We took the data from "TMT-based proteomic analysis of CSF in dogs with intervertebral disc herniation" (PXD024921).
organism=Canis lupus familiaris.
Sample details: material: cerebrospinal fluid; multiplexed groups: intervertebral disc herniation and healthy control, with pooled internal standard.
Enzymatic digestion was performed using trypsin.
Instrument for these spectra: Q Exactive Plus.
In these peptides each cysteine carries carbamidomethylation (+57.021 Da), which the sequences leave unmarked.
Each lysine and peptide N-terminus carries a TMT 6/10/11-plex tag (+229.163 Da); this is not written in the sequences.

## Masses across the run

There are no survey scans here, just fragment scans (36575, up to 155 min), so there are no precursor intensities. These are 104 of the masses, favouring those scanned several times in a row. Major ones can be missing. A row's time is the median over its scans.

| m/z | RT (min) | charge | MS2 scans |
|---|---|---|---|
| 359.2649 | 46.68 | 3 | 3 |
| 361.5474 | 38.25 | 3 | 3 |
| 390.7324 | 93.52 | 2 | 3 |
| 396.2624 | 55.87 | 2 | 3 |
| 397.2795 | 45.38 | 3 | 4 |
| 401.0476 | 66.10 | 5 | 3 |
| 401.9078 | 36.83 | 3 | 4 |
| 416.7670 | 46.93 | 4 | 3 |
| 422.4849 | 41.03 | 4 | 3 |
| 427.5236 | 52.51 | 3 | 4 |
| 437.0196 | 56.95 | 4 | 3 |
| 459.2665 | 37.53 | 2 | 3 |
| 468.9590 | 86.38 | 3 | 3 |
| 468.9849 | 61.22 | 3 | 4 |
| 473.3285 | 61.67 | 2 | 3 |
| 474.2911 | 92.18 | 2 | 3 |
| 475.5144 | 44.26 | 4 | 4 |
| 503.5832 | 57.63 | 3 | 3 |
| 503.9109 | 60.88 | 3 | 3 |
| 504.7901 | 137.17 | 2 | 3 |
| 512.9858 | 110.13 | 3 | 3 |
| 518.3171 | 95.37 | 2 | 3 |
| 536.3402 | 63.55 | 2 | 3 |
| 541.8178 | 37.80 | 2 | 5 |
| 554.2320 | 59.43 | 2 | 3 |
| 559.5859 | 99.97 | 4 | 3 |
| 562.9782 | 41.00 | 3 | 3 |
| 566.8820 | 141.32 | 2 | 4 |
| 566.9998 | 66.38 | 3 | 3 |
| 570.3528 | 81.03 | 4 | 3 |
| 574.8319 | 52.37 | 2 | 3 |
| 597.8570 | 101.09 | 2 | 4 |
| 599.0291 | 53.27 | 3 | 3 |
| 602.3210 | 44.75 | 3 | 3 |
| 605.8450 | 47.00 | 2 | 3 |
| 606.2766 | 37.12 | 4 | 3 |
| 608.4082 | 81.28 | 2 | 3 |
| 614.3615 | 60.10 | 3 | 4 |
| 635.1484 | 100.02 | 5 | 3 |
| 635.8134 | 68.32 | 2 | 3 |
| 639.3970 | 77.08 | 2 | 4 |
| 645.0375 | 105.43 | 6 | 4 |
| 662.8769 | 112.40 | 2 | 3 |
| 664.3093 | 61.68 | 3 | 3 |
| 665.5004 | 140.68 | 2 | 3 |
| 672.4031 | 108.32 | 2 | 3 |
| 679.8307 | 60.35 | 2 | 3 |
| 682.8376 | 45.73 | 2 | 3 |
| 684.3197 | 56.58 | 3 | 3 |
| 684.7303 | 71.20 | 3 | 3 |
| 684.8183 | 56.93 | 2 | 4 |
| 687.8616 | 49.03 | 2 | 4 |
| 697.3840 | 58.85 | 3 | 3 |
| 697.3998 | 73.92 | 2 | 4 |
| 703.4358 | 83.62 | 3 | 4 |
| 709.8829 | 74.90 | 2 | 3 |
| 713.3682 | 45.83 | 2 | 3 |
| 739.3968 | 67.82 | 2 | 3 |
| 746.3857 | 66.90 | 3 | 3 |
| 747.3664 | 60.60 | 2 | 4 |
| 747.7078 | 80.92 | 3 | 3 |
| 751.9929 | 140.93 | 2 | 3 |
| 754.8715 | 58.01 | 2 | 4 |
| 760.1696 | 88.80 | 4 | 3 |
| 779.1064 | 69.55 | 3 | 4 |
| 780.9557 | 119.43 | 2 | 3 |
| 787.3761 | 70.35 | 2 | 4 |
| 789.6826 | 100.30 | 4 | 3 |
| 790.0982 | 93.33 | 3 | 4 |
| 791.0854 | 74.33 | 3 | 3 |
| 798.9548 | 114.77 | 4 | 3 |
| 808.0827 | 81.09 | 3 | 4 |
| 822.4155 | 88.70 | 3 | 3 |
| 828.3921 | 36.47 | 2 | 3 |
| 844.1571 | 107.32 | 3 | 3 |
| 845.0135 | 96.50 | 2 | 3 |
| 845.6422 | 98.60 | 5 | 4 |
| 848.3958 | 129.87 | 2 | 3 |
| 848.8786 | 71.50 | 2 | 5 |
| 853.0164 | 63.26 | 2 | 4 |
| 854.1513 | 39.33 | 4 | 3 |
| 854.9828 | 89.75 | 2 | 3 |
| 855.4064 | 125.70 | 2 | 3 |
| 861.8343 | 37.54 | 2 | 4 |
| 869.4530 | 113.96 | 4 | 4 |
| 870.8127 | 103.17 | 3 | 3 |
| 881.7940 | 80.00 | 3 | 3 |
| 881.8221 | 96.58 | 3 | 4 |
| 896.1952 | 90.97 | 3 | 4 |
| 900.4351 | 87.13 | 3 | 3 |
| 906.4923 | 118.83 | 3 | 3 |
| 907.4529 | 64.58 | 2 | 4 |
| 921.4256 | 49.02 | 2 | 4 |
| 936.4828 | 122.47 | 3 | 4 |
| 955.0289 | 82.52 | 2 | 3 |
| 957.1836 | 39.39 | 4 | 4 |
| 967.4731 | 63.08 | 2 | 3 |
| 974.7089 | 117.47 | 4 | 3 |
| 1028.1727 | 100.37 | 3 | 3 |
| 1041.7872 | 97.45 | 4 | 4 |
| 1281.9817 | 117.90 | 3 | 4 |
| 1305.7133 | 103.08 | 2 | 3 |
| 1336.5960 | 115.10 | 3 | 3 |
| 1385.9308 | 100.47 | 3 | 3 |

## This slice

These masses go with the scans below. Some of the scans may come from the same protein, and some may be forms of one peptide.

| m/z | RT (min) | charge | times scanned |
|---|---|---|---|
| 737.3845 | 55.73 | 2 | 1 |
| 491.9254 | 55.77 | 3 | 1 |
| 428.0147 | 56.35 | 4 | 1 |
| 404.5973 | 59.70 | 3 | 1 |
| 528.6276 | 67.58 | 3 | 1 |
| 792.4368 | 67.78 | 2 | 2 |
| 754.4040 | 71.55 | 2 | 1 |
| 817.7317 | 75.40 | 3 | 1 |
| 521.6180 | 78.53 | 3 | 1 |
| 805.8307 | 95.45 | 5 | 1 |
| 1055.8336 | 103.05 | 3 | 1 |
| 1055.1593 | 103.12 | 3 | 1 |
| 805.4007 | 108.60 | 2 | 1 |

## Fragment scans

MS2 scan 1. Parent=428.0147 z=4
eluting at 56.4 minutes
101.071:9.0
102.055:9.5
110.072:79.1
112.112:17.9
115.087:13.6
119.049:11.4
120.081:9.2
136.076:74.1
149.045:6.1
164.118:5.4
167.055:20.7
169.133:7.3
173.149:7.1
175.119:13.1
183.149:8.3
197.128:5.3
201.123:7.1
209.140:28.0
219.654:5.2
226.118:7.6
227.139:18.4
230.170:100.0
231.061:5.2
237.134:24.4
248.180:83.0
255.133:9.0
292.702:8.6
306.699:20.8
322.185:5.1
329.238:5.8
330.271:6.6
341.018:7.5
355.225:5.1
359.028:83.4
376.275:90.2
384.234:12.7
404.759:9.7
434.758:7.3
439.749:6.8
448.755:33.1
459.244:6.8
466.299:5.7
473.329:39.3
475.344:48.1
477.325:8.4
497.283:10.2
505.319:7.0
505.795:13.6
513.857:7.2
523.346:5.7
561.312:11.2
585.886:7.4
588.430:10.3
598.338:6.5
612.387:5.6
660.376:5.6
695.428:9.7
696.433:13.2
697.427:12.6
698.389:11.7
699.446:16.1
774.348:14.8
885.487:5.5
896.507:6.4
Putative peptide: HVTLSEPQIVK - 99%
Source protein: Beta-2-microglobulin (B2M, A0A8C0TD81)
Fragment annotation: {"imm. Q": 101.071, "imm. E": 102.055, "imm. H": 110.072, "whole tag": 230.170, "y1": 376.275, "b5 2+": 384.234, "b6-H2O 2+": 439.749, "b6 2+": 448.755, "b2": 466.299, "y2": 475.344, "b7 2+": 497.283, "b8 2+": 561.312, "y3": 588.430, "b6": 896.507}

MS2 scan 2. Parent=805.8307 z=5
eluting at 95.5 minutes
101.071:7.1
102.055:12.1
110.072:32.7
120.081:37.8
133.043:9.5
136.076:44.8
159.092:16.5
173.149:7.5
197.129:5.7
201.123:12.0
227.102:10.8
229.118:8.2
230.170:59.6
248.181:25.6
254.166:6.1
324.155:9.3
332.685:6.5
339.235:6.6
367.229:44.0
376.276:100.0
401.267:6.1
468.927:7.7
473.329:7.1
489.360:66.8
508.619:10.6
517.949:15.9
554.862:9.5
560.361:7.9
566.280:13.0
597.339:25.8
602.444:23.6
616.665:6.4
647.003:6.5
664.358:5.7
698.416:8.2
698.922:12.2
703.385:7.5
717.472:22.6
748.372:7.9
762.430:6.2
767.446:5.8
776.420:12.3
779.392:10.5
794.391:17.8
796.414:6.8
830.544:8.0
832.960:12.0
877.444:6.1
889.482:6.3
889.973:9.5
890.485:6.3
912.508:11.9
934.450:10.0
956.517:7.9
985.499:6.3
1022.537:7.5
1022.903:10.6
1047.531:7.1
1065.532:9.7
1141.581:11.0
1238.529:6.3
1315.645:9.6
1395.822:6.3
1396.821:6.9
Putative peptide: HPAEN[+0.9840]GKPNFLNCYVSGFHPPEIEIDLLK isolated at M+1 - 90%
Source protein: Beta-2-microglobulin (B2M, A0A8C0TD81)
Fragment annotation: {"imm. E": 102.055, "imm. H": 110.072, "imm. F": 120.081, "imm. C(cam)": 133.043, "imm. Y": 136.076, "ID-CO internal": 201.123, "PE internal": 227.102, "ID internal": 229.118, "whole tag": 230.170, "PPE internal": 324.155, "b4 2+": 332.685, "a1": 339.235, "b1": 367.229, "y1": 376.276, "b9 3+": 468.927, "y2": 489.360, "b10 3+": 517.949, "PPEIE internal": 566.280, "b7 2+": 597.339, "y3": 602.444, "b13 3+": 647.003, "b4": 664.358, "y10 2+": 698.416, "y10 2+ iso1": 698.922, "y4": 717.472, "b10 2+": 776.420, "b5": 779.392, "b11 2+": 832.960, "y14 2+": 912.508, "b24 3+": 1065.532, "y10": 1395.822, "y10 iso1": 1396.821}

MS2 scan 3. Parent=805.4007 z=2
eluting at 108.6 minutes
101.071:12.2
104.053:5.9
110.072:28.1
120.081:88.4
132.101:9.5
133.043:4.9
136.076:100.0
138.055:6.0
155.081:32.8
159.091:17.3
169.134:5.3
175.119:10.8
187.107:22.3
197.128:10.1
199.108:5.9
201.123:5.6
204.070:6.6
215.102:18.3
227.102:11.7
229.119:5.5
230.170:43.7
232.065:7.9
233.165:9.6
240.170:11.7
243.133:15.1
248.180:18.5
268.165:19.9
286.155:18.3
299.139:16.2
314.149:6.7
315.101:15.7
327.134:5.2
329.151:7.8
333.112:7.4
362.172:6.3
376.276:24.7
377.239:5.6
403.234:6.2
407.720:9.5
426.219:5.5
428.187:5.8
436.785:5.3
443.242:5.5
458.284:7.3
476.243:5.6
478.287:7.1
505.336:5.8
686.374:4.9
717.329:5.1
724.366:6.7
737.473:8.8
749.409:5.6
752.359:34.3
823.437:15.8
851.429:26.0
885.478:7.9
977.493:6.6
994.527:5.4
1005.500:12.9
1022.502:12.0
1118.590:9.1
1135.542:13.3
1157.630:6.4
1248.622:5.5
Putative peptide: FTCNVPGIYYF - 85%; or something else - 15%
Source protein: Adiponectin A (C1QB, J9P1G2)
Fragment annotation: {"imm. F": 120.081, "imm. C(cam)": 133.043, "imm. Y": 136.076, "whole tag": 230.170, "PGI internal": 268.165, "y2": 329.151, "b1": 377.239, "b2": 478.287, "a4": 724.366, "b4": 752.359, "a5": 823.437, "b5": 851.429, "b7": 1005.500, "b8": 1118.590}

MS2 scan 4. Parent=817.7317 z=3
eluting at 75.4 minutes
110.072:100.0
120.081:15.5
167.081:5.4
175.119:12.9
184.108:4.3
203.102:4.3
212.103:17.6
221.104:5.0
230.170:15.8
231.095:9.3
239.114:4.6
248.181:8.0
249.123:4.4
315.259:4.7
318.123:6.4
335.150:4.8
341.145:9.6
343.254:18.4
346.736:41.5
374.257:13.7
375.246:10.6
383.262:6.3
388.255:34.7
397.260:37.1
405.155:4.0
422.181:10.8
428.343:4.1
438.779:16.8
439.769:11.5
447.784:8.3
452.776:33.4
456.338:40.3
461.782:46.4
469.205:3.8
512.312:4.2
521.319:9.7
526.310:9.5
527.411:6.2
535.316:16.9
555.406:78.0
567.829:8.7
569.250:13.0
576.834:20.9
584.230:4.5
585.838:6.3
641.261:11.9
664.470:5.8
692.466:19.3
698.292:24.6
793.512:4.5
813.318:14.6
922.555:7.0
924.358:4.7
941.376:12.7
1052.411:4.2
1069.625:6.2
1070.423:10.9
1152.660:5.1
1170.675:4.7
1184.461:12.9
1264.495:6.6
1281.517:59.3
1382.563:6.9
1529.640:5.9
Putative peptide: LLVHTEFTPNEQDEFSCR - 99%
Source protein: Beta-2-microglobulin (B2M, A0A8C0TD81)
Fragment annotation: {"imm. H": 110.072, "imm. F": 120.081, "y1": 175.119, "PN-CO internal": 184.108, "TE-CO internal": 203.102, "PN internal": 212.103, "HT-H2O internal": 221.104, "whole tag": 230.170, "TE internal": 231.095, "HT internal": 239.114, "FT internal": 249.123, "a1": 315.259, "y2-NH3": 318.123, "y2": 335.150, "PNE internal": 341.145, "b1": 343.254, "b4 2+": 346.736, "b5-H2O 2+": 388.255, "b5 2+": 397.260, "y3-NH3": 405.155, "y3": 422.181, "a2": 428.343, "b6-H2O 2+": 452.776, "b2": 456.338, "b6 2+": 461.782, "PNEQ internal": 469.205, "b7-H2O 2+": 526.310, "a3": 527.411, "b7 2+": 535.316, "b3": 555.406, "y4": 569.250, "b8-H2O 2+": 576.834, "PNEQD internal": 584.230, "b8 2+": 585.838, "y10 2+": 641.261, "a4": 664.470, "b4": 692.466, "y5": 698.292, "b5": 793.512, "y6": 813.318, "b6": 922.555, "y7-NH3": 924.358, "y7": 941.376, "y8-H2O": 1052.411, "b7": 1069.625, "y8": 1070.423, "b8-H2O": 1152.660, "b8": 1170.675, "y9": 1184.461, "y10-NH3": 1264.495, "y10": 1281.517, "y11": 1382.563, "y12": 1529.640}

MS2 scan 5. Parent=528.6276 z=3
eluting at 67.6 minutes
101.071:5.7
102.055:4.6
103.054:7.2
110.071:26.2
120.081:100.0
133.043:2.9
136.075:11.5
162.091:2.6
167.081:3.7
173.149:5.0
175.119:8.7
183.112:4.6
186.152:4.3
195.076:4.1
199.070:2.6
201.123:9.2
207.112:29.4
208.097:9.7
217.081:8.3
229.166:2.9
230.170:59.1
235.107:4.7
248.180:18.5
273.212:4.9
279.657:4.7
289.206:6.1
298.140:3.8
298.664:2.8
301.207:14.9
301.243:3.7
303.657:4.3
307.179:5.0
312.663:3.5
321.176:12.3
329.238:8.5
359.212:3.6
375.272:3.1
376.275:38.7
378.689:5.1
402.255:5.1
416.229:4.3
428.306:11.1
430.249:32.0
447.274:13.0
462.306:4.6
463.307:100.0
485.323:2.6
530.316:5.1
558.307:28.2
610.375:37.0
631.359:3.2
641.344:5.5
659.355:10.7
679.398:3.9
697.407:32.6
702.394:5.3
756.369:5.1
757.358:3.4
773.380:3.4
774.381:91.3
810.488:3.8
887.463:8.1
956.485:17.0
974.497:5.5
Putative peptide: AEQTDLSFSK - 99%
Source protein: Beta-2-microglobulin (B2M, A0A8C0TD81)
Fragment annotation: {"imm. Q": 101.071, "imm. E": 102.055, "imm. F": 120.081, "LS-H2O internal": 183.112, "TD-H2O internal": 199.070, "LS internal": 201.123, "SF-CO internal": 207.112, "TD internal": 217.081, "whole tag": 230.170, "SF internal": 235.107, "a1": 273.212, "b1": 301.207, "y1": 376.275, "a2": 402.255, "b2": 430.249, "y2": 463.307, "a3": 530.316, "b3": 558.307, "y3": 610.375, "a4": 631.359, "b4-H2O": 641.344, "b4": 659.355, "y4-H2O": 679.398, "y4": 697.407, "b5-H2O": 756.369, "b5-NH3": 757.358, "b5": 774.381, "y5": 810.488, "b6": 887.463, "b7-H2O": 956.485, "b7": 974.497}

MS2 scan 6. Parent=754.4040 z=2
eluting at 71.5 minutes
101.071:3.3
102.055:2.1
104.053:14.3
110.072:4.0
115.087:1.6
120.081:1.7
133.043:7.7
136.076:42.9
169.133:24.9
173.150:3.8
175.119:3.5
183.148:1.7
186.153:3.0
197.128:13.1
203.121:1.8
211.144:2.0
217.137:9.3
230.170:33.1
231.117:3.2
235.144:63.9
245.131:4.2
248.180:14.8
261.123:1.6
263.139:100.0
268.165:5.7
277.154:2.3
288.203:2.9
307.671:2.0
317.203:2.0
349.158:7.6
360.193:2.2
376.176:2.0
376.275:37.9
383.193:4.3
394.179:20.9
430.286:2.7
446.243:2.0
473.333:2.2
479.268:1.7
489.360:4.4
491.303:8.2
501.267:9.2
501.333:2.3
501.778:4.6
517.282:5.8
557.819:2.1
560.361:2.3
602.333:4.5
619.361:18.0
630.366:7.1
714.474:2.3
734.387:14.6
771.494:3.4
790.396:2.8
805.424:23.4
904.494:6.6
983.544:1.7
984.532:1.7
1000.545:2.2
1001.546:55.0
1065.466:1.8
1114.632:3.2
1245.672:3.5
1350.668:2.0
Putative peptide: no reliable match

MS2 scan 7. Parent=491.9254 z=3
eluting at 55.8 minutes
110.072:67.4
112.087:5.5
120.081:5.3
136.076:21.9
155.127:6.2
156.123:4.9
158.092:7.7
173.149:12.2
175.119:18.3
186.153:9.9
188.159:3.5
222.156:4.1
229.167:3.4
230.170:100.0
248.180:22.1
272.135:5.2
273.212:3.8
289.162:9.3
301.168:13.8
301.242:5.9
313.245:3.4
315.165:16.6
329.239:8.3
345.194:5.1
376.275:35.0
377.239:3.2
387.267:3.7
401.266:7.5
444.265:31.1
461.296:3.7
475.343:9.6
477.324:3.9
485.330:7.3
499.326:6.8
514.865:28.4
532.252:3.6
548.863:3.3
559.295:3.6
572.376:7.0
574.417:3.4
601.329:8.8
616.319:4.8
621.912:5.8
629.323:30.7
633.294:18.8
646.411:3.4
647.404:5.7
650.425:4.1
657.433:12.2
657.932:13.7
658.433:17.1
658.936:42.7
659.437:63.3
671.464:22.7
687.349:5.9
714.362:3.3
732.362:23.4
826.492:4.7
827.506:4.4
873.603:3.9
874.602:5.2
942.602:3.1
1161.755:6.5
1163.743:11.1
Putative peptide: FDHIVTNENR - 99%
Source protein: Adiponectin A (C1QB, J9P1G2)
Fragment annotation: {"imm. H": 110.072, "imm. R-NH3": 112.087, "imm. F": 120.081, "y1-NH3": 158.092, "y1": 175.119, "whole tag": 230.170, "y2-NH3": 272.135, "y2": 289.162, "b3 2+": 315.165, "b1": 377.239, "y4": 532.252, "a3": 601.329, "b3": 629.323, "y5": 633.294, "y6": 732.362}

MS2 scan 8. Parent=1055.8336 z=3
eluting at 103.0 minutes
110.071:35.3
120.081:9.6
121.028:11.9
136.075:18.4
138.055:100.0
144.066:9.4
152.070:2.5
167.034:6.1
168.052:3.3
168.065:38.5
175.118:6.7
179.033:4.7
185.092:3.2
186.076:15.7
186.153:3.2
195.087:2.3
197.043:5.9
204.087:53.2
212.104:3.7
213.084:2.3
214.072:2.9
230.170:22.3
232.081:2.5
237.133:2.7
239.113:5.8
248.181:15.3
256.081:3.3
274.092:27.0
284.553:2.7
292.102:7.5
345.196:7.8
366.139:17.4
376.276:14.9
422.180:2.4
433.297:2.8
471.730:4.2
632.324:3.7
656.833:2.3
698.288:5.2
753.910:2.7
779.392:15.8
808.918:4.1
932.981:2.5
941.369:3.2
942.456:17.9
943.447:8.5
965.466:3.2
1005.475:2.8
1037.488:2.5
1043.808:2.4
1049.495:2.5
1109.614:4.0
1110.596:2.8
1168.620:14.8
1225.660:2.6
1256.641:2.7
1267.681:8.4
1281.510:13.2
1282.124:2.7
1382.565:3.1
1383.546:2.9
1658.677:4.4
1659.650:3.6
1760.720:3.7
Putative peptide: DWTFYLLVHTEFTPNEQDEFSCR isolated at M+2 - 99%
Source protein: Beta-2-microglobulin (B2M, A0A8C0TD81)
Fragment annotation: {"imm. H": 110.071, "imm. F": 120.081, "imm. Y": 136.075, "y1": 175.118, "whole tag": 230.170, "b1": 345.196, "y3": 422.180, "b3": 632.324, "y5": 698.288, "b4": 779.392, "b11-H2O 2+": 808.918, "b13-H2O 2+": 932.981, "y7": 941.369, "b5": 942.456, "precursor-NH3 3+": 1049.495, "b7": 1168.620, "b8": 1267.681, "y10": 1281.510, "y11": 1382.565, "y13": 1658.677}

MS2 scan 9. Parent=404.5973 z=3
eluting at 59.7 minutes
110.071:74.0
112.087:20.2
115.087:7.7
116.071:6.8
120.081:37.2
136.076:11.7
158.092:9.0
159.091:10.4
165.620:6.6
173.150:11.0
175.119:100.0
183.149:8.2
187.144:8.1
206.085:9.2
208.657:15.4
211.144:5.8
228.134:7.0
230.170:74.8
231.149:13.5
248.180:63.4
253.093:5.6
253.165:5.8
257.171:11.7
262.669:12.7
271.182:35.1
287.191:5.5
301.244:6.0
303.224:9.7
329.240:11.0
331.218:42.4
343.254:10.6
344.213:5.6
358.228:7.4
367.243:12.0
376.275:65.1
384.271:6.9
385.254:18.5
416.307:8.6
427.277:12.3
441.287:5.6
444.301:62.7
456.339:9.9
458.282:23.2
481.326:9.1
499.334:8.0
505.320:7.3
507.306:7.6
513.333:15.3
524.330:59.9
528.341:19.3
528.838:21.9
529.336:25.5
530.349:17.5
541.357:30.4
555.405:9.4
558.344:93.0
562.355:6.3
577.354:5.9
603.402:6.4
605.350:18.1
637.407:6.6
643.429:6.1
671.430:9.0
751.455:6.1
Putative peptide: TINIPLRR - 98%
Source protein: Adiponectin A (C1QB, J9P1G2)
Fragment annotation: {"imm. R-NH3": 112.087, "y1-NH3": 158.092, "y1": 175.119, "IP-CO internal": 183.149, "IP internal": 211.144, "IN internal": 228.134, "whole tag": 230.170, "y4-NH3 2+": 262.669, "y4 2+": 271.182, "a1": 303.224, "b1": 331.218, "PLR internal": 367.243, "a2": 416.307, "y3-NH3": 427.277, "y7 2+": 441.287, "b2": 444.301, "y4-NH3": 524.330, "a3": 530.349, "y4": 541.357, "b3": 558.344, "a4": 643.429, "b4": 671.430, "b5-NH3": 751.455}

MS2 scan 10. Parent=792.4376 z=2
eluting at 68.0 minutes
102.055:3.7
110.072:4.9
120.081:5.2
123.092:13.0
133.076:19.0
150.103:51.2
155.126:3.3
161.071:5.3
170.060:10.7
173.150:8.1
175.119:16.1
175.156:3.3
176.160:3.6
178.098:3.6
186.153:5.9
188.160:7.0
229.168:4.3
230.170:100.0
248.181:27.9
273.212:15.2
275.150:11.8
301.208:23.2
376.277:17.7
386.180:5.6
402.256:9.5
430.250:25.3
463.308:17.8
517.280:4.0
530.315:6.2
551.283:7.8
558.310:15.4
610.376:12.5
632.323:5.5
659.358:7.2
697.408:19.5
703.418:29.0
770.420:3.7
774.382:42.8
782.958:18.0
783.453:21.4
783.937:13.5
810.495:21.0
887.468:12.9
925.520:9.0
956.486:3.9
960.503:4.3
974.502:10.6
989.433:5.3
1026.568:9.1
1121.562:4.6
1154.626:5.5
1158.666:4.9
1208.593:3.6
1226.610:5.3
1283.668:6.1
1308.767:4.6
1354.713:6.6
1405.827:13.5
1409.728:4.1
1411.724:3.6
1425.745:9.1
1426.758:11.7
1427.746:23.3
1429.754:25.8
The same neutral mass as scan 5, in a different charge state and at about the same time. The peaks in common include scan 5's b5, b6, b7, y1, y2, y3, y4 and y5.
Putative peptide: AEQTDLSFSK - 99%
Source protein: Beta-2-microglobulin (B2M, A0A8C0TD81)
Fragment annotation: {"imm. E": 102.055, "imm. F": 120.081, "whole tag": 230.170, "a1": 273.212, "b1": 301.208, "y1": 376.277, "a2": 402.256, "b2": 430.250, "y2": 463.308, "a3": 530.315, "b3": 558.310, "y3": 610.376, "b4": 659.358, "y4": 697.408, "b5": 774.382, "y5": 810.495, "b6": 887.468, "y6": 925.520, "b7-H2O": 956.486, "b7": 974.502, "y7": 1026.568, "b8": 1121.562, "y8": 1154.626, "b9": 1208.593, "y9": 1283.668}

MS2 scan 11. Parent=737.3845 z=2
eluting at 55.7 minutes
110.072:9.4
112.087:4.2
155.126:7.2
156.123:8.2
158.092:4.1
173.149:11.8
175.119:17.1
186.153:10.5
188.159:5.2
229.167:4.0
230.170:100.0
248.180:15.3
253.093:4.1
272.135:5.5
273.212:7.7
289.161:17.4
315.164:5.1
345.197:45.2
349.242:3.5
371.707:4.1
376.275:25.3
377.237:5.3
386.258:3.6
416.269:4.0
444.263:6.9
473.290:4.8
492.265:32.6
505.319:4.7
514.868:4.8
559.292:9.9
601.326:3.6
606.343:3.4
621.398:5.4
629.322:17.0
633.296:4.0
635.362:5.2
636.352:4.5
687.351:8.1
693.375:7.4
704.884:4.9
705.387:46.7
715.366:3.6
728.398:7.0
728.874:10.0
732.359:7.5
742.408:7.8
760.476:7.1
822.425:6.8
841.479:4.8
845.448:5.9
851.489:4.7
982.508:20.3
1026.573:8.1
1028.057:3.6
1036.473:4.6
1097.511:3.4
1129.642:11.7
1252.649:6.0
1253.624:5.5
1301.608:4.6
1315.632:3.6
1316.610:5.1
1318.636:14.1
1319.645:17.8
Same neutral mass as scan 7, at another charge and at about the same time. Recurring here: scan 7's b1, b3, y1, y2, y5 and y6.
Putative peptide: FDHIVTNENR - 99%
Source protein: Adiponectin A (C1QB, J9P1G2)
Fragment annotation: {"imm. H": 110.072, "imm. R-NH3": 112.087, "y1-NH3": 158.092, "y1": 175.119, "whole tag": 230.170, "y2-NH3": 272.135, "y2": 289.161, "VTN internal": 315.164, "a1": 349.242, "b1": 377.237, "b2": 492.265, "a3": 601.326, "b3": 629.322, "y5": 633.296, "precursor-NH3 2+": 728.874, "y6": 732.359, "b4": 742.408, "b5": 841.479, "y7": 845.448, "y8": 982.508}

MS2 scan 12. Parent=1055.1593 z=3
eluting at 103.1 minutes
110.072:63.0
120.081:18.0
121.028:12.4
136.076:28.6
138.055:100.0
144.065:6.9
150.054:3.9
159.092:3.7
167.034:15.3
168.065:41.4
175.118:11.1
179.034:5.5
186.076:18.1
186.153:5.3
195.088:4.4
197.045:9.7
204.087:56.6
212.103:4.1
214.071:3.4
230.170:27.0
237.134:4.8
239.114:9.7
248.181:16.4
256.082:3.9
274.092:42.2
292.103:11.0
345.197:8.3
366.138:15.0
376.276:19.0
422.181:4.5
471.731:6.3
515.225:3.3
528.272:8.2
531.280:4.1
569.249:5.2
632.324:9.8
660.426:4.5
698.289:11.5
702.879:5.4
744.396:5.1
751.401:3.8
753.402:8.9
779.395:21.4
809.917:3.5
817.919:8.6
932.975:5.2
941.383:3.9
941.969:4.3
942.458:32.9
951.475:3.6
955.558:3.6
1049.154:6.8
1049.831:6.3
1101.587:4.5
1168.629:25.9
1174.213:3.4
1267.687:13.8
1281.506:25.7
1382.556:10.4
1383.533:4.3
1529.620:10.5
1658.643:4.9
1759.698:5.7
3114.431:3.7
Relative to scan 4, the neutral mass is about 712.28 Da heavier. Recurring here: that scan's y1, y3, y4, y5, y7, y10, y11 and y12. Shifted by that mass, divided by the ion's charge: that scan's b2 to 1168.629 (b7 here), b3 to 1267.687 (b8 here), b4 2+ to 702.879 (b9 2+ here), b5 2+ to 753.402 (b10 2+ here), b6 2+ to 817.919 (b11 2+ here).
Putative peptide: DWTFYLLVHTEFTPNEQDEFSCR - 99%
Source protein: Beta-2-microglobulin (B2M, A0A8C0TD81)
Fragment annotation: {"imm. H": 110.072, "imm. F": 120.081, "imm. Y": 136.076, "imm. W": 159.092, "y1": 175.118, "PN internal": 212.103, "whole tag": 230.170, "VH internal": 237.134, "HT internal": 239.114, "b1": 345.197, "y3": 422.181, "HTEF internal": 515.225, "b2": 531.280, "y4": 569.249, "b3": 632.324, "y5": 698.289, "b9 2+": 702.879, "b10-H2O 2+": 744.396, "b10 2+": 753.402, "b4": 779.395, "b11 2+": 817.919, "b13-H2O 2+": 932.975, "y7": 941.383, "b13 2+": 941.969, "b5": 942.458, "precursor-H2O 3+": 1049.154, "b7": 1168.629, "b8": 1267.687, "y10": 1281.506, "y11": 1382.556, "y12": 1529.620, "y13": 1658.643, "y14": 1759.698}

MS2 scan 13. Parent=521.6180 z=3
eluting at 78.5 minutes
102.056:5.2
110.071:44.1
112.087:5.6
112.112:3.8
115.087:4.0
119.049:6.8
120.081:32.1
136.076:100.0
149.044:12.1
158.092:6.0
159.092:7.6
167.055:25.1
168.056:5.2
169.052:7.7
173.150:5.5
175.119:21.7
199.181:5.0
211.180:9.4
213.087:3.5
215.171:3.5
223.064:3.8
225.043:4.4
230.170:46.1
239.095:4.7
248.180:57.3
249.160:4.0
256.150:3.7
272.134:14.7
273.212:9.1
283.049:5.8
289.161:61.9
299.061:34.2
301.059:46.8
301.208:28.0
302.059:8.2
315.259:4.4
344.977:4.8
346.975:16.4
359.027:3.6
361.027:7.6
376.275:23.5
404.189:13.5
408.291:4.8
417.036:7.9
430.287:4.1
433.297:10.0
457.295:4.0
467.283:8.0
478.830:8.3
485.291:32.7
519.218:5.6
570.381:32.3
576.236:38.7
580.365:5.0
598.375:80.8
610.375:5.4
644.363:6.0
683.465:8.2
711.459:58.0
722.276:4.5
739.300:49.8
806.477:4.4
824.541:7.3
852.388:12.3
Putative peptide: APSLLIYGDDNR - 99%
Source protein: Ig-like domain-containing protein (A0A8C0P2F2)
Fragment annotation: {"imm. R-NH3": 112.087, "imm. Y": 136.076, "y1-NH3": 158.092, "y1": 175.119, "whole tag": 230.170, "y2-NH3": 272.134, "a1": 273.212, "y2": 289.161, "b1": 301.208, "y3": 404.189, "a3": 457.295, "b3-H2O": 467.283, "b3": 485.291, "y4": 519.218, "a4": 570.381, "y5": 576.236, "b4-H2O": 580.365, "b4": 598.375, "a5": 683.465, "b5": 711.459, "y6-NH3": 722.276, "y6": 739.300, "b6": 824.541, "y7": 852.388}

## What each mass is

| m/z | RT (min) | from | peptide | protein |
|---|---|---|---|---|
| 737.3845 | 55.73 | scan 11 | FDHIVTNENR | C1QB |
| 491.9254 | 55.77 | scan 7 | FDHIVTNENR | C1QB |
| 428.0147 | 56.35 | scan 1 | HVTLSEPQIVK | B2M |
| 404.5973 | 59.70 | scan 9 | TINIPLRR | C1QB |
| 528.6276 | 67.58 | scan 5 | AEQTDLSFSK | B2M |
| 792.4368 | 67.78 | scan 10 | AEQTDLSFSK | B2M |
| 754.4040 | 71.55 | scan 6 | no label | - |
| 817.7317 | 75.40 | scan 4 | LLVHTEFTPNEQDEFSCR | B2M |
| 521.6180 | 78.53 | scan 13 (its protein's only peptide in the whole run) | APSLLIYGDDNR | Ig-like domain-containing protein (A0A8C0P2F2) (rests on one peptide) |
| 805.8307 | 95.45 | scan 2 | HPAEN[+0.9840]GKPNFLNCYVSGFHPPEIEIDLLK isolated at M+1 | B2M |
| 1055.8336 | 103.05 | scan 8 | DWTFYLLVHTEFTPNEQDEFSCR isolated at M+2 | B2M |
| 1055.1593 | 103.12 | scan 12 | DWTFYLLVHTEFTPNEQDEFSCR | B2M |
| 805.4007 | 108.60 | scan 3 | FTCNVPGIYYF | C1QB |

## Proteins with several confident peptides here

- Scans 1, 2, 4, 5, 8, 10 and 12: 5 peptides of Beta-2-microglobulin (B2M, A0A8C0TD81). These scans cover residues 40-68, 75-107 and 110-120 of its 130 residues.
- Scans 3, 7, 9 and 11: 3 peptides of Adiponectin A (C1QB, J9P1G2). These scans cover residues 126-133, 139-148 and 157-167 of its 250 residues.